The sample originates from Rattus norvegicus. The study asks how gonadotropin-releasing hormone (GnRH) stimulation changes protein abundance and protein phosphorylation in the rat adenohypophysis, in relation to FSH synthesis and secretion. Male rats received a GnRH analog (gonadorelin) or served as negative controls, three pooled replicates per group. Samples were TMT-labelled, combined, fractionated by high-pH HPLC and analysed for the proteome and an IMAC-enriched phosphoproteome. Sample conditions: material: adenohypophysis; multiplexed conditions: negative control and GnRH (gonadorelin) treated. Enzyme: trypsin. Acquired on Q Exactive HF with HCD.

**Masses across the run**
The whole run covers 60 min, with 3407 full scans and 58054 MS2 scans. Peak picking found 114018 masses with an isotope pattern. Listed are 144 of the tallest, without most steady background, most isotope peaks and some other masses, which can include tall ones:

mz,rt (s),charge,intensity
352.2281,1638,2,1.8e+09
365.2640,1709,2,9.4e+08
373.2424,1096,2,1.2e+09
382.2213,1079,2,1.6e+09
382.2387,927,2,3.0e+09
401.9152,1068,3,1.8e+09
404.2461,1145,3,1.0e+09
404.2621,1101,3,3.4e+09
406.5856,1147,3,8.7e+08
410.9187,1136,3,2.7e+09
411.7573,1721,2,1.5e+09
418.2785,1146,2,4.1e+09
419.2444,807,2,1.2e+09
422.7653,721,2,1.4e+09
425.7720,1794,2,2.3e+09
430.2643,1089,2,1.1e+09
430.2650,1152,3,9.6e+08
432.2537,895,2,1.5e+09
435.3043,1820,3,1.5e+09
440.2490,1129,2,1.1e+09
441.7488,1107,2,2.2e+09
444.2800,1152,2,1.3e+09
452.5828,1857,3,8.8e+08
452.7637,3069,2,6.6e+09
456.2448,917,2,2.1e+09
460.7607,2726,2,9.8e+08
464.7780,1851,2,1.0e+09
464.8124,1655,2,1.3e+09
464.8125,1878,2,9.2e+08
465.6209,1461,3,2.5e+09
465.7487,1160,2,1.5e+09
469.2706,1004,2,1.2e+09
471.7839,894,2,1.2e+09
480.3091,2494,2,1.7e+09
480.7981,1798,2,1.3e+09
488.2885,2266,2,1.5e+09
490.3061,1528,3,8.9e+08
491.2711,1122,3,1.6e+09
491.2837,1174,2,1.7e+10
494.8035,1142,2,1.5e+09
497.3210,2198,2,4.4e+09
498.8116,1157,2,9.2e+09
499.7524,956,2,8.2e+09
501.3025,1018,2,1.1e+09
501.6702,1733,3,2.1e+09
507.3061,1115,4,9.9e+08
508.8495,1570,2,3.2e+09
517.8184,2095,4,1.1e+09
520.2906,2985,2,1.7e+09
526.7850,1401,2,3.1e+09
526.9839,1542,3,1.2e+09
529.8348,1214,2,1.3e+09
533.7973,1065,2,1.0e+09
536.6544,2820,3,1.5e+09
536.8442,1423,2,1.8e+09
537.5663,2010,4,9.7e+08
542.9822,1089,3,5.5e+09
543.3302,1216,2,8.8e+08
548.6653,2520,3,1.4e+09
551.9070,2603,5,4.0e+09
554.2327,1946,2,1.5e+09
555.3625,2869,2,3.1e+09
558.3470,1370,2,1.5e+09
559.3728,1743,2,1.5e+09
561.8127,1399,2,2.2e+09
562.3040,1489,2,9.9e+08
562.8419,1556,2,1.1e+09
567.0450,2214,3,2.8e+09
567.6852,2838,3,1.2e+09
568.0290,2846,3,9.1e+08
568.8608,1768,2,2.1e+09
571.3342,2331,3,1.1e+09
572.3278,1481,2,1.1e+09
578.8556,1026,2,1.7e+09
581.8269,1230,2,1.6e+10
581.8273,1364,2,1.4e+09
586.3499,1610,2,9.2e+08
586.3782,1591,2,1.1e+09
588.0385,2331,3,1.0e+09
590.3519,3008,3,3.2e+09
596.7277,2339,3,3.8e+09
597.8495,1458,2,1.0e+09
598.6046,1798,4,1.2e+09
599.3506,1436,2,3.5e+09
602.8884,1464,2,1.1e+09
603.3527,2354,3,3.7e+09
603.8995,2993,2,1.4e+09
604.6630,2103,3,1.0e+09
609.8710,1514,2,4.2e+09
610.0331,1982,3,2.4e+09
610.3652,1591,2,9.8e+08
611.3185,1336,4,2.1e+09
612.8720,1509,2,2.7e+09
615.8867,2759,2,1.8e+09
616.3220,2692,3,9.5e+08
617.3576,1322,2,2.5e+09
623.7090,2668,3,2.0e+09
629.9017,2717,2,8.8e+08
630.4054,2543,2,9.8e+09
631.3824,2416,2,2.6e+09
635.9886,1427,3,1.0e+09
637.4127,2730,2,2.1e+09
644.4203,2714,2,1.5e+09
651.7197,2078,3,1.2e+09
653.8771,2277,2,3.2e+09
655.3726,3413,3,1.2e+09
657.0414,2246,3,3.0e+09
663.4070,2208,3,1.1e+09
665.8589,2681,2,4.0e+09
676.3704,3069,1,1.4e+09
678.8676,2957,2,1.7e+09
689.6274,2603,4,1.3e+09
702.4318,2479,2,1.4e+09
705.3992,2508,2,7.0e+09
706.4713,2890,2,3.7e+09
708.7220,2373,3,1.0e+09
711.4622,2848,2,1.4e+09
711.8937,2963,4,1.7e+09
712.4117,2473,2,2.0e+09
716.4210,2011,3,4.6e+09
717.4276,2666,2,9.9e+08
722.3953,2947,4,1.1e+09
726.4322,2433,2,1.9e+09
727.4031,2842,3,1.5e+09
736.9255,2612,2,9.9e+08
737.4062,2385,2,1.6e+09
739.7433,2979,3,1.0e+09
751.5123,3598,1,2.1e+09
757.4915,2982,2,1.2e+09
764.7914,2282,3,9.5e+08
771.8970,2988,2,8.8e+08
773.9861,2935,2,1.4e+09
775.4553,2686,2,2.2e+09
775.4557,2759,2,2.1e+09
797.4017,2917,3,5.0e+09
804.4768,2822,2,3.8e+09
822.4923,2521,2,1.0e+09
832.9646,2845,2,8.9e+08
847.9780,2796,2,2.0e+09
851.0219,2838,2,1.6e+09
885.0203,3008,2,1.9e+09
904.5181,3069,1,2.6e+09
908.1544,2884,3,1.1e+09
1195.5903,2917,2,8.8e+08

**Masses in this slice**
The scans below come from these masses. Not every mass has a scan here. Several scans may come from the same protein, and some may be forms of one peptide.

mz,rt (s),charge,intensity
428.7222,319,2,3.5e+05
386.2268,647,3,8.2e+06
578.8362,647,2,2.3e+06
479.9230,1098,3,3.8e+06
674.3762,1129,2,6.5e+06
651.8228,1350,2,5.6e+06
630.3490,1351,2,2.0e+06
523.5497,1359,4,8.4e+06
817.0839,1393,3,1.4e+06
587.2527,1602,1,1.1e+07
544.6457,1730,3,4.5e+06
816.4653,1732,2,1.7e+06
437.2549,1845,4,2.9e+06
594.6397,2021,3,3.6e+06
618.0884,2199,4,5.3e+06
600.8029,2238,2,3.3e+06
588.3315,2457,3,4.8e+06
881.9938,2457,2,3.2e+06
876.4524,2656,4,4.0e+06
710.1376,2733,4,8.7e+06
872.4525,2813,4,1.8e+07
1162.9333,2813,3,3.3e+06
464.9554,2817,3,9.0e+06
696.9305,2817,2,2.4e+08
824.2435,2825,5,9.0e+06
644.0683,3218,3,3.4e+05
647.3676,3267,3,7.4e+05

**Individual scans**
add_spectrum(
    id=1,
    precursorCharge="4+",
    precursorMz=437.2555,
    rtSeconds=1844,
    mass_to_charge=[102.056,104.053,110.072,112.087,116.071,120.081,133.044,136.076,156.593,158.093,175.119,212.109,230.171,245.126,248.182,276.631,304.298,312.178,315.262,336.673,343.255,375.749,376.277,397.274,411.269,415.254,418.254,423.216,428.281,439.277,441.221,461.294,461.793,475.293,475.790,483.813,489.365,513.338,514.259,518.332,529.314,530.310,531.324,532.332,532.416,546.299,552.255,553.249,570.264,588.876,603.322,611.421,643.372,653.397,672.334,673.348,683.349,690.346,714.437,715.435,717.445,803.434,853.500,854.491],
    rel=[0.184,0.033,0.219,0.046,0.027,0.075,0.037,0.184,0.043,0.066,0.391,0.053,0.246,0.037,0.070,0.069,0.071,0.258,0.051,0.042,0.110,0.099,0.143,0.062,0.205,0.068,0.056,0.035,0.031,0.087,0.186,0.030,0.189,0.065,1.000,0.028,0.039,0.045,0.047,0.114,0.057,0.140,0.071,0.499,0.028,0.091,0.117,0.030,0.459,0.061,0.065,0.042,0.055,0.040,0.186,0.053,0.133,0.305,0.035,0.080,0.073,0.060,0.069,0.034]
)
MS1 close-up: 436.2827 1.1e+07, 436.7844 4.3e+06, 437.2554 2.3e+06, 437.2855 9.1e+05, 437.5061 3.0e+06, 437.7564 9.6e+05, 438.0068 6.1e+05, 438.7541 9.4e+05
Marked peaks:
475.790 → b4++
532.332 → b5++
570.264 → y4
175.119 → y1
312.178 → y2
230.171 → cleaved tag
110.072 → imm(H)
411.269 → b3++
441.221 → y3
102.056 → imm(E)
136.076 → imm(Y)
683.349 → y5
552.255 → y4-H2O
375.749 → b2++
276.631 → y4-H2O++
158.093 → y1-NH3
588.876 → b6++
212.109 → y3-H2O++
112.087 → imm(R-NH3)
156.593 → y2++
653.397 → b7++
Top candidate: [TMT6plex]-K[TMT6plex]YAELLEEHR
Certainty: 0.99
Source protein: Taxilin alpha (Txlna, B2GV14)

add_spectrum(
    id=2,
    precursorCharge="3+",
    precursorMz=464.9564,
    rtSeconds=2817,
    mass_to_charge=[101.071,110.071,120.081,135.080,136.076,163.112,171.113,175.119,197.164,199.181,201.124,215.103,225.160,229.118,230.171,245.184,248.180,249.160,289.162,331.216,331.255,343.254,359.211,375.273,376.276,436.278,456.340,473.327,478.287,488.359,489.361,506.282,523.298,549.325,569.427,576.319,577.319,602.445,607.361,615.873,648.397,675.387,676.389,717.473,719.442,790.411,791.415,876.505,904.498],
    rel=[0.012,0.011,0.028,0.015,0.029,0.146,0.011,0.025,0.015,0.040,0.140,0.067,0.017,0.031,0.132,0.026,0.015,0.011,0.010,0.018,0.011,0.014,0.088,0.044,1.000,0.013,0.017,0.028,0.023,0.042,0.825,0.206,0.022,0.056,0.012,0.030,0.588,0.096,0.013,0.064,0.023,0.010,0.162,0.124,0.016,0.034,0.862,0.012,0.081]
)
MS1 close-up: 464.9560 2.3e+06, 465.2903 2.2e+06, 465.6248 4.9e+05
Marked peaks:
376.276 → y1
791.415 → b5
489.361 → y2
577.319 → b3
506.282 → b2
676.389 → b4
201.124 → DI-CO internal
230.171 → cleaved tag
717.473 → y4
602.445 → y3
359.211 → b1
904.498 → b6
215.103 → VD internal
549.325 → a3
229.118 → DI internal
120.081 → imm(F)
245.184 → y2++
478.287 → a2
648.397 → a4
331.216 → a1
876.505 → a6
171.113 → AV internal
Top candidate: [TMT6plex]-EFAVDIIK[TMT6plex]
Certainty: 0.99
Source protein: inorganic diphosphatase (Ppa1, Q499R7)

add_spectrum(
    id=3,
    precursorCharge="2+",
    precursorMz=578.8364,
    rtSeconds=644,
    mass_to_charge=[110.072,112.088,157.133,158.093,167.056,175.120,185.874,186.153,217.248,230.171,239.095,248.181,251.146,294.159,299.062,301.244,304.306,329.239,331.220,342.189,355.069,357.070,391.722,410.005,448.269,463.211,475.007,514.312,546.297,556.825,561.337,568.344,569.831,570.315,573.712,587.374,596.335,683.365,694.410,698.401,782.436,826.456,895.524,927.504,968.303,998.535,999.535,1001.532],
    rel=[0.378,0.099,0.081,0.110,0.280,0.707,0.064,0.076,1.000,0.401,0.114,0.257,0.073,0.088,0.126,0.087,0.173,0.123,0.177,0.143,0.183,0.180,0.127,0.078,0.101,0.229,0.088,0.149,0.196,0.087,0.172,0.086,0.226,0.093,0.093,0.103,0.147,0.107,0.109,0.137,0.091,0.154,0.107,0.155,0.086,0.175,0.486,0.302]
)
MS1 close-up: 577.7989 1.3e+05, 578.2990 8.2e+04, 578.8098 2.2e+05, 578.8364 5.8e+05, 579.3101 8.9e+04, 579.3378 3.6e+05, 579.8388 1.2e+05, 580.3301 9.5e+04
Marked peaks:
175.120 → y1
230.171 → cleaved tag
110.072 → imm(H)
569.831 → prec-H2O++
331.220 → b1
561.337 → y5
826.456 → y7
596.335 → b3
342.189 → b4++
698.401 → y6
391.722 → b5++
158.093 → y1-NH3
683.365 → b4
895.524 → b6
448.269 → b6++
112.088 → imm(R-NH3)
782.436 → b5
568.344 → a3
Top candidate: [TMT6plex]-TQHSVLSR
Certainty: 0.99
Source protein: Syntaxin-2 (Stx2, P50279)

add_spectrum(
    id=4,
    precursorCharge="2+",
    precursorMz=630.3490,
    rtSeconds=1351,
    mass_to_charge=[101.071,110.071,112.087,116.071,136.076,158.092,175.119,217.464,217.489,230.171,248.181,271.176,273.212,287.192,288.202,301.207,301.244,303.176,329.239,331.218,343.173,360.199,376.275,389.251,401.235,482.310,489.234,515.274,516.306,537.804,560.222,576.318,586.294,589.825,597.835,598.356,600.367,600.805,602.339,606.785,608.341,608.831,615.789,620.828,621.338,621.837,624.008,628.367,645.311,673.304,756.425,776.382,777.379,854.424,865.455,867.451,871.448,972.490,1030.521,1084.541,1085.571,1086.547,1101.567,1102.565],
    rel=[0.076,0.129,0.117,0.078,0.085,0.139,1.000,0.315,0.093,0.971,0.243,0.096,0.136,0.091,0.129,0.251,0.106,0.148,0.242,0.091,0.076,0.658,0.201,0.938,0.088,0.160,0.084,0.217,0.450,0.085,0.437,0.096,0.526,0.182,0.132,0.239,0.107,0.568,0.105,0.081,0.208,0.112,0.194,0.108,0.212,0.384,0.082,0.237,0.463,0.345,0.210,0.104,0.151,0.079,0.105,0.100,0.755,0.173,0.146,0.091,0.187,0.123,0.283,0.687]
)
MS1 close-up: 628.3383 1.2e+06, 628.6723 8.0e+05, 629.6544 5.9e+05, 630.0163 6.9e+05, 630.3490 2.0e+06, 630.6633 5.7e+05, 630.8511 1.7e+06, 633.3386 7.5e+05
Marked peaks:
175.119 → y1
230.171 → cleaved tag
389.251 → y3
871.448 → b6
621.837 → prec-NH3++
628.367 → b4
515.274 → b3
621.338 → prec-H2O++
756.425 → b5
1085.571 → b8
972.490 → b7
158.092 → y1-NH3
288.202 → y2
112.087 → imm(R-NH3)
600.367 → a4
271.176 → y2-NH3
287.192 → b1
401.235 → b2
854.424 → b6-NH3
101.071 → imm(Q)
Top candidate: [TMT6plex]-GNNLQDTLR
Certainty: 0.99
Source protein: Serine/threonine-protein kinase mTOR (Mtor, P42346)

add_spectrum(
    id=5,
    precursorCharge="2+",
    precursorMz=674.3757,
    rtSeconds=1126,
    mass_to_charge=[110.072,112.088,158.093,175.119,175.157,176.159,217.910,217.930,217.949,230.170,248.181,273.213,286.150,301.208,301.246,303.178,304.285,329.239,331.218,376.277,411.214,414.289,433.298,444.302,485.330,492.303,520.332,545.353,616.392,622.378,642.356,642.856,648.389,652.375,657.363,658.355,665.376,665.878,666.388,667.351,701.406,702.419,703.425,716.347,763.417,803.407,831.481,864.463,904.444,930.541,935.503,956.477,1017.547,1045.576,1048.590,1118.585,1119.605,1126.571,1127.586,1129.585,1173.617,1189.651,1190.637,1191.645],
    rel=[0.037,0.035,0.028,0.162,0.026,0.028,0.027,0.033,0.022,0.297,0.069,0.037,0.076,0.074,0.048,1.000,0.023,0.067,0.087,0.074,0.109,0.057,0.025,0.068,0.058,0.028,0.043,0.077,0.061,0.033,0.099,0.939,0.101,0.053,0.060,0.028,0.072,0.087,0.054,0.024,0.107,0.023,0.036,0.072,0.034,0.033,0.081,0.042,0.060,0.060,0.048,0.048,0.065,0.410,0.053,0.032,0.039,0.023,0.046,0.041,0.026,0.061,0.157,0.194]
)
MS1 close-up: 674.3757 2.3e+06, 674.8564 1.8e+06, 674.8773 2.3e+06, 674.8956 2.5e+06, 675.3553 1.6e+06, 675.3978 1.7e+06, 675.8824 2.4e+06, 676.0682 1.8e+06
Marked peaks:
303.178 → y2
1045.576 → b8
230.170 → cleaved tag
175.119 → y1
665.878 → prec-H2O++ isotope
331.218 → b1
831.481 → b6
545.353 → b3
286.150 → y2-NH3
665.376 → prec-H2O++
444.302 → b2
1017.547 → y9
616.392 → b4
930.541 → b7
904.444 → y8
703.425 → b5
112.088 → imm(R-NH3)
803.407 → y7
158.093 → y1-NH3
1173.617 → b9
Top candidate: [TMT6plex]-TLTASQVDQR
Certainty: 0.99
Source protein: TBC1 domain family member 2A (Tbc1d2, B5DFA1)

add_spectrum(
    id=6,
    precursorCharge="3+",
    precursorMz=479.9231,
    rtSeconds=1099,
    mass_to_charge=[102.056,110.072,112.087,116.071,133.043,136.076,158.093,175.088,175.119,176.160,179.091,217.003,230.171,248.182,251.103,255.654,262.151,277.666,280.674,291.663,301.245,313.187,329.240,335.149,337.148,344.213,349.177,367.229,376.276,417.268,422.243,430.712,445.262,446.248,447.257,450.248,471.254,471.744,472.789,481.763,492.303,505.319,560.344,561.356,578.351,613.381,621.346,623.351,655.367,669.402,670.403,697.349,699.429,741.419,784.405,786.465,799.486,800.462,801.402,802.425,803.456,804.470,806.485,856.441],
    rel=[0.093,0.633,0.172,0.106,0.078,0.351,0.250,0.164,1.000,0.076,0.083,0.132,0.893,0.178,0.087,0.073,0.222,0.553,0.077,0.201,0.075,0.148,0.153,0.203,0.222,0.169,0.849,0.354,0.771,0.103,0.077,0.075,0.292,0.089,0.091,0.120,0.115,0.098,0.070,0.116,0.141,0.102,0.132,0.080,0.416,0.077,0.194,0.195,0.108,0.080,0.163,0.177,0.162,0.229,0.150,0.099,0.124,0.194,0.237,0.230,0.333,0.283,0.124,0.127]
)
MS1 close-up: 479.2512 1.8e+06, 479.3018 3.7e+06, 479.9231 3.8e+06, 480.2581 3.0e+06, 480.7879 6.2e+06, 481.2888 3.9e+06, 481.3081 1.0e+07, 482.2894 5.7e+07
Marked peaks:
230.171 → cleaved tag
349.177 → b4++
376.276 → y1
110.072 → imm(H)
578.351 → y2
136.076 → imm(Y)
445.262 → b2
741.419 → y3
291.663 → b3++
697.349 → b4
344.213 → b1
560.344 → y2-H2O
856.441 → y4
417.268 → a2
430.712 → b5++
Top candidate: [TMT6plex]-NTHDYW[Oxidation]K[TMT6plex]
Certainty: 0.90
Source protein: inorganic diphosphatase (Ppa1, Q499R7)

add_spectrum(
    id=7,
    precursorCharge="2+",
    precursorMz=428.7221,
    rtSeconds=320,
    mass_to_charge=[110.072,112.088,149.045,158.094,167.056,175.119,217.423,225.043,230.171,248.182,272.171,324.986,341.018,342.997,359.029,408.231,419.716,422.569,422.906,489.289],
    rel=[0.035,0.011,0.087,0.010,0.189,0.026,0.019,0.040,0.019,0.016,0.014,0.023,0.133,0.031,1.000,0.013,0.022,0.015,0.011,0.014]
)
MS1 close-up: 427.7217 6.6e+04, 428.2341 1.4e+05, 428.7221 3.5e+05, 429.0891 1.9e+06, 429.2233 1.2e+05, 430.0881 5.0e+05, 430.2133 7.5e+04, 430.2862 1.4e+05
Marked peaks: none
Top candidate: unassigned

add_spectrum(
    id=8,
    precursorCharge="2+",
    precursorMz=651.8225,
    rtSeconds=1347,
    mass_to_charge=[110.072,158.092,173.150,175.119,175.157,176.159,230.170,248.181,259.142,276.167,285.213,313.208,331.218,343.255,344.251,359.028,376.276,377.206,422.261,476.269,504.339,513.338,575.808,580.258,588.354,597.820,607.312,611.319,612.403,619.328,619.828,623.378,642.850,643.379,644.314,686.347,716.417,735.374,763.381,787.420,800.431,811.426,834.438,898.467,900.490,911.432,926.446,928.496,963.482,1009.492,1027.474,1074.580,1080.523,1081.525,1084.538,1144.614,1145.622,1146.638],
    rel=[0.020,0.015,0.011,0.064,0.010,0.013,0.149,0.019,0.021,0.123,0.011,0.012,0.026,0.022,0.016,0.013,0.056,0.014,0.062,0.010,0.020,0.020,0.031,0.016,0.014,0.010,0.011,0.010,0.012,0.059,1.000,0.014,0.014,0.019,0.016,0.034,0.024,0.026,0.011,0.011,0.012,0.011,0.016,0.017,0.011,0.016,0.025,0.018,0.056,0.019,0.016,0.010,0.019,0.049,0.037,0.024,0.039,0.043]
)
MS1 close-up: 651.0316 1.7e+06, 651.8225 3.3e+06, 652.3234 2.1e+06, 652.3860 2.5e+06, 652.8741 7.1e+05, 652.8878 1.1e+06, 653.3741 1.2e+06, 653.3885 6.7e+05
Marked peaks:
619.828 → prec-CH4SO++
230.170 → cleaved tag
276.167 → y2
175.119 → y1
963.482 → b6-CH4SO
735.374 → b4-CH4SO
926.446 → y7
259.142 → y2-NH3
834.438 → b5-CH4SO
1027.474 → b6
158.092 → y1-NH3
377.206 → b1
763.381 → y6
607.312 → b3-CH4SO
476.269 → b2-CH4SO
Top candidate: [TMT6plex]-M[Oxidation]YMQVETR
Certainty: 0.90
Source protein: Cytochrome b-245 chaperone 1 (Cybc1, Q6AYA6)

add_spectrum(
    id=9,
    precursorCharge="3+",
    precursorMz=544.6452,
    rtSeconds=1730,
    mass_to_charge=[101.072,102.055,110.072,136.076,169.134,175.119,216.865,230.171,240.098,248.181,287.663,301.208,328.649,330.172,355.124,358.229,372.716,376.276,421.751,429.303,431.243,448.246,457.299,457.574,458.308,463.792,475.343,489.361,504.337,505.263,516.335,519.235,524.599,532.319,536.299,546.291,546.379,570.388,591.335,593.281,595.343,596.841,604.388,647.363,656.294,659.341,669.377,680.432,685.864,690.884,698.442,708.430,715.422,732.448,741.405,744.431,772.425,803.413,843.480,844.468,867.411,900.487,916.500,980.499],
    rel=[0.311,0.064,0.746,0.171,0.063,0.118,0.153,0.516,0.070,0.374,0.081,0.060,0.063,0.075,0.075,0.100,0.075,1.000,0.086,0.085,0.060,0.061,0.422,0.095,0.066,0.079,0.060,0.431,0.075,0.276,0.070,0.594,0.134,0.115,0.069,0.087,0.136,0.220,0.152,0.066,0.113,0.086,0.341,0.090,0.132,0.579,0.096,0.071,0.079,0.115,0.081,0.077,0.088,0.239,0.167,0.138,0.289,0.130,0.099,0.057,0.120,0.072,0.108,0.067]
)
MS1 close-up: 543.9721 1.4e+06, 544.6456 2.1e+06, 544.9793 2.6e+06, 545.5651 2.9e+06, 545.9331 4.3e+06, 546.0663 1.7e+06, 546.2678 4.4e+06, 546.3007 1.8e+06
Marked peaks:
376.276 → y1
659.341 → b5
230.171 → cleaved tag
489.361 → y2
604.388 → y3
101.072 → imm(Q)
772.425 → b6
505.263 → b3
732.448 → y4
744.431 → a6
595.343 → b5-CH4SO
843.480 → y5-NH3
715.422 → y4-NH3
421.751 → y5-H2O++
708.430 → b6-CH4SO
900.487 → b7
448.246 → b2
301.208 → b1
Top candidate: [TMT6plex]-AM[Oxidation]GPGIQQDIK[TMT6plex]
Certainty: 0.99
Source protein: Serine/threonine-protein kinase mTOR (Mtor, P42346)

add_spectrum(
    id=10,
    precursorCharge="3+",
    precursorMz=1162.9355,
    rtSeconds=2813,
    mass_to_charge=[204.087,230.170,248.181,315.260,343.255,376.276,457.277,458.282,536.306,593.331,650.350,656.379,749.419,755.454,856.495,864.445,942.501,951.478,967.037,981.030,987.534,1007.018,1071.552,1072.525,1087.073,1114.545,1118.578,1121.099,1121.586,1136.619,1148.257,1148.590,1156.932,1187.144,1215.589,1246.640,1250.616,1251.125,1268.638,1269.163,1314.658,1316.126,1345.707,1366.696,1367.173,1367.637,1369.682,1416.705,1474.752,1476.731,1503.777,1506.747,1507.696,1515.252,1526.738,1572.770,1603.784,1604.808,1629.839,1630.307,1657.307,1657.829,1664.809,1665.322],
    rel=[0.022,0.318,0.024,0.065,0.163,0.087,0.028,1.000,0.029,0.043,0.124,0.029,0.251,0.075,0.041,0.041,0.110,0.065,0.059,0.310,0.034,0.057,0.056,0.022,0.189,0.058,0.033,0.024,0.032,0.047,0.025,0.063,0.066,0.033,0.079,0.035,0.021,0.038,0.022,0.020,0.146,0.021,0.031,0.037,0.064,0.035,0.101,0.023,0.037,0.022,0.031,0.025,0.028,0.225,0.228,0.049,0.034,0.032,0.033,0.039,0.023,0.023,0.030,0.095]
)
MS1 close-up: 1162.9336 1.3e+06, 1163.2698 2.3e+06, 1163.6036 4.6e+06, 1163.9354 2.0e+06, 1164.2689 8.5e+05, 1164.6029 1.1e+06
Marked peaks:
458.282 → b2
230.170 → cleaved tag
981.030 → b13++
749.419 → y5
1526.738 → y12
1515.252 → y23++
1087.073 → b15++
343.255 → b1
1314.658 → y10
650.350 → y4
942.501 → y13++
1369.682 → b20++
376.276 → y1
1215.589 → y9
755.454 → b5
1156.932 → prec-H2O+++
315.260 → a1
951.478 → y7
1114.545 → y8
1007.018 → y14++
1071.552 → y15++
1572.770 → y24++
1136.619 → b16++
593.331 → y3
856.495 → b6
864.445 → y6
1251.125 → y18++ isotope
1474.752 → b11
1366.696 → y20++
1246.640 → b9
1603.784 → b12
987.534 → b7
1118.578 → b8
1187.144 → b17++
1345.707 → b10
536.306 → y2
656.379 → b4
1506.747 → y23-NH3++
1268.638 → b18++
1250.616 → y18++
1316.126 → y19++
Top candidate: [TMT6plex]-IDPTVTMMQVEEK[TMT6plex]PDVTYSDVGGC[Carbamidomethyl]K[TMT6plex]
Certainty: 0.99
Source protein: 26S proteasome regulatory subunit 7 (Psmc2, Q63347)

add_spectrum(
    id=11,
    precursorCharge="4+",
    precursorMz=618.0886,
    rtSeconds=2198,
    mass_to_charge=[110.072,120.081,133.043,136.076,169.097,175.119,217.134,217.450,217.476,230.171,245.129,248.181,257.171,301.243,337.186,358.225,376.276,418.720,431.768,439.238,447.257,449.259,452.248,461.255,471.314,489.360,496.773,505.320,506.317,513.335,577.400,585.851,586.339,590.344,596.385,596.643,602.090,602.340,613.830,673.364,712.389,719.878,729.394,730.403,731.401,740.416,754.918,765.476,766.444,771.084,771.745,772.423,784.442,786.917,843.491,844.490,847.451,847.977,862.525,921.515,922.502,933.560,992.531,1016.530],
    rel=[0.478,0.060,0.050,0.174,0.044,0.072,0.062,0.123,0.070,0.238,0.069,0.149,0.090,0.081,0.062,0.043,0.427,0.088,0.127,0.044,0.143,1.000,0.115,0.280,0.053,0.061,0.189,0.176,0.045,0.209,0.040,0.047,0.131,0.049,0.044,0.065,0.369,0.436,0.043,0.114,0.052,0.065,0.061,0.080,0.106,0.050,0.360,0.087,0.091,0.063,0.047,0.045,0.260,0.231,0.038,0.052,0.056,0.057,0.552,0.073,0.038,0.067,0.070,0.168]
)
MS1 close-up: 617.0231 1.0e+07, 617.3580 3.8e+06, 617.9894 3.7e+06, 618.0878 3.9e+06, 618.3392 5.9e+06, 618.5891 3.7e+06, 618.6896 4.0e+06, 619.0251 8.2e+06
Marked peaks:
449.259 → y8++
602.340 → prec-CH4SO++++ isotope
602.090 → prec-CH4SO++++
230.171 → cleaved tag
786.917 → b12++
301.243 → a1
175.119 → y1
719.878 → y13++
712.389 → y6-NH3
Top candidate: [TMT6plex]-VLM[Oxidation]ATNRPDTLDPALMRPGR
Certainty: 0.90
Source protein: 26S proteasome regulatory subunit 7 (Psmc2, Q63347)

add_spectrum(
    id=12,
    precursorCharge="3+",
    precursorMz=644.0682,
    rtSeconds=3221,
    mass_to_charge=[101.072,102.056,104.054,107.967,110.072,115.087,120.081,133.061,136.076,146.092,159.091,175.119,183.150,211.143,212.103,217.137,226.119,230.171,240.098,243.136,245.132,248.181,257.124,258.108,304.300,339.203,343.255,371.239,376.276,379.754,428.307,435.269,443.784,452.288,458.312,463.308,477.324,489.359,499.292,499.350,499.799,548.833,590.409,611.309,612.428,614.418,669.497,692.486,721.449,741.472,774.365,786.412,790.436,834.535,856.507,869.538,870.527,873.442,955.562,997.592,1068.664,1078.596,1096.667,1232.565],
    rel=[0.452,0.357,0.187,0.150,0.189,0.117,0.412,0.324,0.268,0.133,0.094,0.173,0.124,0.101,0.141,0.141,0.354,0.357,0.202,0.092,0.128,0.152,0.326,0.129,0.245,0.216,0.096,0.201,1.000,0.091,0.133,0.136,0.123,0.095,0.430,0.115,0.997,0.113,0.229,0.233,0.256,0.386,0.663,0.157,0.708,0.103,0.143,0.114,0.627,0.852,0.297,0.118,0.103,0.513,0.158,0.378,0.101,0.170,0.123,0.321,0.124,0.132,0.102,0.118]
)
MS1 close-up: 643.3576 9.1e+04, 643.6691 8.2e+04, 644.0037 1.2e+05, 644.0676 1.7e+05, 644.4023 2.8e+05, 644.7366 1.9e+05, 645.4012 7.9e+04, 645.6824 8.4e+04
Marked peaks:
376.276 → y1
477.324 → y2
741.472 → b5
612.428 → b4
590.409 → y3
721.449 → y4
834.535 → y5
101.072 → imm(Q)
869.538 → b6
102.056 → imm(E)
230.171 → cleaved tag
257.124 → QQ internal
997.592 → b7
499.350 → b3
240.098 → EQ-H2O internal
104.054 → imm(M)
217.137 → LM-CO internal
428.307 → b2
258.108 → EQ internal
245.132 → LM internal
1068.664 → a8
1096.667 → b8
243.136 → LE internal
Top candidate: [TMT6plex]-VVALEQQVLMLTK[TMT6plex]
Certainty: 0.99
Source protein: TBC1 domain family member 2A (Tbc1d2, B5DFA1)

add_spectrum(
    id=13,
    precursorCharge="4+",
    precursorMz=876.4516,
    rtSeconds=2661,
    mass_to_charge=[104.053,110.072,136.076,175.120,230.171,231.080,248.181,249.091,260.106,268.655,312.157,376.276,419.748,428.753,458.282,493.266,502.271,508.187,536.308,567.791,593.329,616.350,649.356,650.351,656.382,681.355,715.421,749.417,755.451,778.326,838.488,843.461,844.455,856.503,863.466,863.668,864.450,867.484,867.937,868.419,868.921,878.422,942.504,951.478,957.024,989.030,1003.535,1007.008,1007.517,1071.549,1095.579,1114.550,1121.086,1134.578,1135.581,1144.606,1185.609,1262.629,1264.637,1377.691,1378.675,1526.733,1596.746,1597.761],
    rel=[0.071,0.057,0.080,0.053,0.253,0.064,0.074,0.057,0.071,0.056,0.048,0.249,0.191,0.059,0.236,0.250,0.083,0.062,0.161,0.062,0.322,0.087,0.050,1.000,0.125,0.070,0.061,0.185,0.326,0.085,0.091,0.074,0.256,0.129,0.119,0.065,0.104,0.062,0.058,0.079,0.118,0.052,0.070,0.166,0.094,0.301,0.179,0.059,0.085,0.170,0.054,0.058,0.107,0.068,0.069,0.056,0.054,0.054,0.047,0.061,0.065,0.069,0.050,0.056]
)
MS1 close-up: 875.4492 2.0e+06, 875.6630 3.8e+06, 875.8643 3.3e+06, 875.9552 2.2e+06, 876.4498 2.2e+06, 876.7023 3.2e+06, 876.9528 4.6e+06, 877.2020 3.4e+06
Relative to scan 10, the neutral mass is about 15.99 Da heavier. Recurring here: scan 10's y4, y5, y6, y7, y8, y12, y13++ and y15++. Moved by the same mass, divided by the ion's charge: scan 10's b7 to 1003.535, b8 to 1134.578, b9 to 1262.629, b13++ to 989.030, b16++ to 1144.606.
Marked peaks:
650.351 → y4
755.451 → b5
593.329 → y3
989.030 → b13++
230.171 → cleaved tag
376.276 → y1
458.282 → b2
749.417 → y5
1003.535 → b7
1071.549 → y15++
951.478 → y7
536.308 → y2
856.503 → b6
656.382 → b4
1121.086 → y16++
864.450 → y6
838.488 → b6-H2O
616.350 → EEK[TMT6plex] internal
136.076 → imm(Y)
260.106 → MQ internal
104.053 → imm(M)
942.504 → y13++
1135.581 → b16-H2O++
1526.733 → y12
1134.578 → b8
231.080 → TM[Oxidation]-H2O internal
508.187 → TM[Oxidation]MQ internal
715.421 → VEEK[TMT6plex] internal
1377.691 → b20++
1114.550 → y8
249.091 → TM[Oxidation] internal
268.655 → y2++
1144.606 → b16++
1262.629 → b9
312.157 → PDV internal
Top candidate: [TMT6plex]-IDPTVTM[Oxidation]MQVEEK[TMT6plex]PDVTYSDVGGC[Carbamidomethyl]K[TMT6plex]
Certainty: 0.98
Source protein: 26S proteasome regulatory subunit 7 (Psmc2, Q63347)

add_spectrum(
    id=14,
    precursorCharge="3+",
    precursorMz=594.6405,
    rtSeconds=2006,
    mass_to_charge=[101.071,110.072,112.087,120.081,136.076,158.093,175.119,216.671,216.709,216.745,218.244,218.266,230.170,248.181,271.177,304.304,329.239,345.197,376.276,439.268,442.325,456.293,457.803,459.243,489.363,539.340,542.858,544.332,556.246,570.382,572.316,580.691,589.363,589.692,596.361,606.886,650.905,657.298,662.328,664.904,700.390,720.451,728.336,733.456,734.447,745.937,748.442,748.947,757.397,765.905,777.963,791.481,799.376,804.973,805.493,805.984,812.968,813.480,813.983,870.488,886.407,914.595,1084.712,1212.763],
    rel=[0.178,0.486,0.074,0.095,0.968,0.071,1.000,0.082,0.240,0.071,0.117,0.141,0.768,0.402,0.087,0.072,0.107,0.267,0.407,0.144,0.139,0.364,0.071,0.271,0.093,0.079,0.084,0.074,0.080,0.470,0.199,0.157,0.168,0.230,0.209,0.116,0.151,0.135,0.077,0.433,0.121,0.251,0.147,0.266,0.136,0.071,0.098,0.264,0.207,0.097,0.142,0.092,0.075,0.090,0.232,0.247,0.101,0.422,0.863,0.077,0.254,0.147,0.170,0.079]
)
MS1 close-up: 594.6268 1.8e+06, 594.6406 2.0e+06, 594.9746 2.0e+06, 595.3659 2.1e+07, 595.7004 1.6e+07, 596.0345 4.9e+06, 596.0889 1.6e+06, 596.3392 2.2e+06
Marked peaks:
175.119 → y1
136.076 → imm(Y)
230.170 → cleaved tag
110.072 → imm(H)
570.382 → b3
733.456 → b4
886.407 → y8
101.071 → imm(Q)
728.336 → y6
442.325 → b2
657.298 → y5
329.239 → b1
556.246 → y4
799.376 → y7
112.087 → imm(R-NH3)
158.093 → y1-NH3
Top candidate: [TMT6plex]-VLQYYSAATEHDR
Certainty: 0.99
Source protein: Serine/threonine-protein kinase mTOR (Mtor, P42346)

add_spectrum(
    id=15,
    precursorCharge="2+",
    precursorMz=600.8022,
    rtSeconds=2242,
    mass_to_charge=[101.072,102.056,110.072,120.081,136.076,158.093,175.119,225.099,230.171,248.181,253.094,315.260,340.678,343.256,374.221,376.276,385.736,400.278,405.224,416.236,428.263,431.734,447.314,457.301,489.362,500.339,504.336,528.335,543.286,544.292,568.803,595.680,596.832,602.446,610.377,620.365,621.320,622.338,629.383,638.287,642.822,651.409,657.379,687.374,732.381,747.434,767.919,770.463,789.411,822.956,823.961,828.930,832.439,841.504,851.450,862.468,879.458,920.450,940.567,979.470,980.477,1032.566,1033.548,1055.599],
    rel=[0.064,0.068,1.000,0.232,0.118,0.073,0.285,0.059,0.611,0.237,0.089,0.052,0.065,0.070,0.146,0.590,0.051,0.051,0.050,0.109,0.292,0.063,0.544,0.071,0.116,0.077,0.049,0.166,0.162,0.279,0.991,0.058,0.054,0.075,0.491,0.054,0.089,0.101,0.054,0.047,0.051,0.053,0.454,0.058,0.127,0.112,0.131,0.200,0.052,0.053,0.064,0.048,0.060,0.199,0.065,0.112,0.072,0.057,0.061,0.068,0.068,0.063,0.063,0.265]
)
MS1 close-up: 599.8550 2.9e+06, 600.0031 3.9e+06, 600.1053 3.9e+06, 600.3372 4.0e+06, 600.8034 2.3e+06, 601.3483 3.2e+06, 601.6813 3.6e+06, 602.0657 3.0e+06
Marked peaks:
568.803 → prec-CH4SO++
230.171 → cleaved tag
175.119 → y1
120.081 → imm(F)
732.381 → b4
158.093 → y1-NH3
879.458 → b5
343.256 → b1
102.056 → imm(E)
851.450 → a5
315.260 → a1
405.224 → y3-CH4SO
Top candidate: [TMT6plex]-IMEEFM[Oxidation]R
Certainty: 0.90
Source protein: Outer kinetochore KNL1 complex subunit ZWINT (Zwint, Q8VIL3)

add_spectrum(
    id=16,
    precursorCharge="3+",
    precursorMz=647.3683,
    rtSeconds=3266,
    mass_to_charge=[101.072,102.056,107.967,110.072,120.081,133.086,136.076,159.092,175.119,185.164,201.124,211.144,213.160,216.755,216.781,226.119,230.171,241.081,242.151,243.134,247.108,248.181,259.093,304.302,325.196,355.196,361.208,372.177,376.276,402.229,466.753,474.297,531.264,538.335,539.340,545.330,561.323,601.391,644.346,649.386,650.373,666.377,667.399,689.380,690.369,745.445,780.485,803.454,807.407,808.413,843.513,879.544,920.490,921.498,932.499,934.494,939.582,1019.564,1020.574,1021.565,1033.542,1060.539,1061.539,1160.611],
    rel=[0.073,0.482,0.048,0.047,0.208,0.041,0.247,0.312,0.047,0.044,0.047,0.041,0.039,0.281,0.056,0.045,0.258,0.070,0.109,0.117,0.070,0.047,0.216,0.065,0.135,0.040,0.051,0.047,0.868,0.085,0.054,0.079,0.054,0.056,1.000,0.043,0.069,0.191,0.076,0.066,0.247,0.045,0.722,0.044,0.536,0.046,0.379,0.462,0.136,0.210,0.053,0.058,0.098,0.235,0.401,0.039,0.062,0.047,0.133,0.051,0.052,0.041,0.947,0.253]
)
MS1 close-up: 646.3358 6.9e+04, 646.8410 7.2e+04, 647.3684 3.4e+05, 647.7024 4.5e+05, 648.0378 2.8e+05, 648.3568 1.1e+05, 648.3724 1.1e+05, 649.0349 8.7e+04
Marked peaks:
539.340 → y2
1061.539 → b7
376.276 → y1
667.399 → y3
690.369 → b4
102.056 → imm(E)
803.454 → b5
932.499 → b6
780.485 → y4
230.171 → cleaved tag
1160.611 → b8
650.373 → y3-NH3
136.076 → imm(Y)
259.093 → EE internal
243.134 → EL internal
242.151 → IQ internal
474.297 → b2
101.072 → imm(Q)
241.081 → EE-H2O internal
561.323 → b3
649.386 → y3-H2O
879.544 → y5
1033.542 → a7
361.208 → b1
201.124 → LS internal
372.177 → ELE internal
185.164 → VI-CO internal
213.160 → VI internal
Top candidate: [TMT6plex]-MLSELEEVIQYK[TMT6plex]
Certainty: 0.99
Source protein: Serine/threonine-protein kinase mTOR (Mtor, P42346)

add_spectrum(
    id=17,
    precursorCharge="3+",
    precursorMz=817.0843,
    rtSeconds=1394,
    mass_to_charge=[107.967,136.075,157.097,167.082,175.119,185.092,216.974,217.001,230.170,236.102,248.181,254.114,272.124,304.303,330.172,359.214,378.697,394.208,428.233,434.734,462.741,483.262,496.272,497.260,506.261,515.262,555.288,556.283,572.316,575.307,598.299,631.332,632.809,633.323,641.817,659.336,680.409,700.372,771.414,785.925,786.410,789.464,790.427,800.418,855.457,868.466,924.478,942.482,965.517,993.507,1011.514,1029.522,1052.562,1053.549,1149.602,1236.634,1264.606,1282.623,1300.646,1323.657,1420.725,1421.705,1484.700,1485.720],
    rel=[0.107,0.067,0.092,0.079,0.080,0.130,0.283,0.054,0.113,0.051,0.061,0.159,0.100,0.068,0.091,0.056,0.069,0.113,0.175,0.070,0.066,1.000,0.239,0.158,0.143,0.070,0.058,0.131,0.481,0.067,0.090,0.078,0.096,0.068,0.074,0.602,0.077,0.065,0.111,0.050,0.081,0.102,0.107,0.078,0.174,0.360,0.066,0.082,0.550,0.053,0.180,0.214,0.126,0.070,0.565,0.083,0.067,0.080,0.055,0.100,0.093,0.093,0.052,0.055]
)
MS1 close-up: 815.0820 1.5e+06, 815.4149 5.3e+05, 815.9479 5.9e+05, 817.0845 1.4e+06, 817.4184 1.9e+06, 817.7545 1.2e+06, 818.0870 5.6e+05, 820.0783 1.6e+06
Marked peaks:
483.262 → y10++
659.336 → b3
1149.602 → y12
965.517 → y10
572.316 → y6
868.466 → y9
496.272 → b2
1029.522 → b7
1011.514 → b7-H2O
428.233 → b5++
855.457 → b5
254.114 → SSP-H2O internal
506.261 → b7-H2O++
185.092 → SP internal
1052.562 → y11
230.170 → cleaved tag
394.208 → PPAQ internal
771.414 → y8
1323.657 → y14
272.124 → SSP internal
1420.725 → y15
157.097 → GV internal
330.172 → b3++
598.299 → b9-H2O++
1236.634 → y13
942.482 → b6
1282.623 → b10-H2O
175.119 → y1
167.082 → SP-H2O internal
641.817 → b10-H2O++
434.734 → y9++
515.262 → b7++
378.697 → b4++
575.307 → y12++
136.075 → imm(Y)
462.741 → b6-H2O++
924.478 → b6-H2O
700.372 → y7
555.288 → y6-NH3
359.214 → b1
1300.646 → b10
Top candidate: [TMT6plex]-EHYPVSSPSSPSPPAQPGGVSR
Certainty: 0.99
Source protein: Ankyrin repeat domain-containing protein 17 (Ankrd17, A0A8I6AAR9)

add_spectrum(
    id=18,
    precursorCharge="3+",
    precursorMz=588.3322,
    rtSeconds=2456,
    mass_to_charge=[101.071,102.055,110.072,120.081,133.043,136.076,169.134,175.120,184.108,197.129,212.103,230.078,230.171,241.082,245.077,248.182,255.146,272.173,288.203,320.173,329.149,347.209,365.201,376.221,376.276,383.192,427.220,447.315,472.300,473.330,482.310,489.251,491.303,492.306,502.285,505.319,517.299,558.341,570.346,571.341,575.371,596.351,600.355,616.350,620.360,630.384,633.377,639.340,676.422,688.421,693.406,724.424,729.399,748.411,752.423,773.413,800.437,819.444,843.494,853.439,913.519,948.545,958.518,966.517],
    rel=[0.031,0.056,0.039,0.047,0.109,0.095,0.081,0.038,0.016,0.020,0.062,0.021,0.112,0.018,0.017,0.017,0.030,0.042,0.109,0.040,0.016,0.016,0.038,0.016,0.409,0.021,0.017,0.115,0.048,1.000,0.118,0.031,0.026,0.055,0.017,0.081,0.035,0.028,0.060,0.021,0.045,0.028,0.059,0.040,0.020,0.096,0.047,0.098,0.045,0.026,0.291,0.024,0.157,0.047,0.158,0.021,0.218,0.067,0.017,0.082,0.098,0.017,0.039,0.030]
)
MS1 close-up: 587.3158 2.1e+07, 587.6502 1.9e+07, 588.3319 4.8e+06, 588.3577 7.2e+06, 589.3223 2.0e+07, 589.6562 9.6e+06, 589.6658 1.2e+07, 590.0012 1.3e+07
Marked peaks:
376.276 → y1
447.315 → y2
230.171 → cleaved tag
630.384 → b3
102.055 → imm(E)
676.422 → y4
575.371 → y3
958.518 → b6
517.299 → b2
101.071 → imm(Q)
558.341 → y3-NH3
843.494 → b5
Top candidate: [TMT6plex]-WTLVNDETQAK[TMT6plex]
Certainty: 0.99
Source protein: Serine/threonine-protein kinase mTOR (Mtor, P42346)
Probable second peptide in the scan: [TMT6plex]-ELQEALC[Carbamidomethyl]PNPLPR (3+, m/z 589.32): y1 175.120, y2 272.173, b2 472.300, y4 482.310, y5 596.351, b3 600.355, y6 693.406, b4 729.399, b5 800.437, y7 853.439, b6 913.519, y8 966.517

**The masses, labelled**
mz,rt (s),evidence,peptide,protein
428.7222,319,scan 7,unknown,-
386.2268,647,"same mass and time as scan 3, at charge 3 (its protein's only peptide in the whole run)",[TMT6plex]-TQHSVLSR,Stx2 (rests on one peptide)
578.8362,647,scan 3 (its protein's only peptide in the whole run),[TMT6plex]-TQHSVLSR,Stx2 (rests on one peptide)
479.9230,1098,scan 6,[TMT6plex]-NTHDYW[Oxidation]K[TMT6plex],Ppa1
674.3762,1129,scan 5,[TMT6plex]-TLTASQVDQR,Tbc1d2
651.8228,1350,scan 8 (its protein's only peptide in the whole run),[TMT6plex]-M[Oxidation]YMQVETR,Cybc1 (rests on one peptide)
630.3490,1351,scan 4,[TMT6plex]-GNNLQDTLR,Mtor
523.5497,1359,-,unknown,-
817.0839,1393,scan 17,[TMT6plex]-EHYPVSSPSSPSPPAQPGGVSR,Ankrd17
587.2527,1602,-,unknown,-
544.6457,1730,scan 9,[TMT6plex]-AM[Oxidation]GPGIQQDIK[TMT6plex],Mtor
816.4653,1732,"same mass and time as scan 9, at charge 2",[TMT6plex]-AM[Oxidation]GPGIQQDIK[TMT6plex],Mtor
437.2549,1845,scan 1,[TMT6plex]-K[TMT6plex]YAELLEEHR,Txlna
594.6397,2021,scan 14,[TMT6plex]-VLQYYSAATEHDR,Mtor
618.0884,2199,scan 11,[TMT6plex]-VLM[Oxidation]ATNRPDTLDPALMRPGR,Psmc2
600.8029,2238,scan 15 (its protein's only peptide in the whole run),[TMT6plex]-IMEEFM[Oxidation]R,Zwint (rests on one peptide)
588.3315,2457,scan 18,[TMT6plex]-WTLVNDETQAK[TMT6plex],Mtor
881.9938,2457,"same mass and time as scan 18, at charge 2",[TMT6plex]-WTLVNDETQAK[TMT6plex],Mtor
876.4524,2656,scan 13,[TMT6plex]-IDPTVTM[Oxidation]MQVEEK[TMT6plex]PDVTYSDVGGC[Carbamidomethyl]K[TMT6plex],Psmc2
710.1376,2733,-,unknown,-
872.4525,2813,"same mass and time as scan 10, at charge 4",[TMT6plex]-IDPTVTMMQVEEK[TMT6plex]PDVTYSDVGGC[Carbamidomethyl]K[TMT6plex],Psmc2
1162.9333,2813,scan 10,[TMT6plex]-IDPTVTMMQVEEK[TMT6plex]PDVTYSDVGGC[Carbamidomethyl]K[TMT6plex],Psmc2
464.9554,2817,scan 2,[TMT6plex]-EFAVDIIK[TMT6plex],Ppa1
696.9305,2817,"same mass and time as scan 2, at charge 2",[TMT6plex]-EFAVDIIK[TMT6plex],Ppa1
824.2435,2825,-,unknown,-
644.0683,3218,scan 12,[TMT6plex]-VVALEQQVLMLTK[TMT6plex],Tbc1d2
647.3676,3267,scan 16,[TMT6plex]-MLSELEEVIQYK[TMT6plex],Mtor

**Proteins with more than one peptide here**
- Scans 2 and 6: 2 peptides of inorganic diphosphatase (Ppa1, Q499R7). These scans cover residues 256-270 of its 331 residues.
- Scans 4, 9, 14, 16 and 18: 5 peptides of Serine/threonine-protein kinase mTOR (Mtor, P42346). These scans cover residues 492-502, 1501-1511, 1595-1606, 1772-1784 and 1897-1905 of its 2549 residues.
- Scans 5 and 12: 2 peptides of TBC1 domain family member 2A (Tbc1d2, B5DFA1). These scans cover residues 310-322 and 748-757 of its 924 residues.
- Scans 10, 11 and 13: 2 peptides of 26S proteasome regulatory subunit 7 (Psmc2, Q63347). These scans cover residues 157-181 and 317-336 of its 433 residues.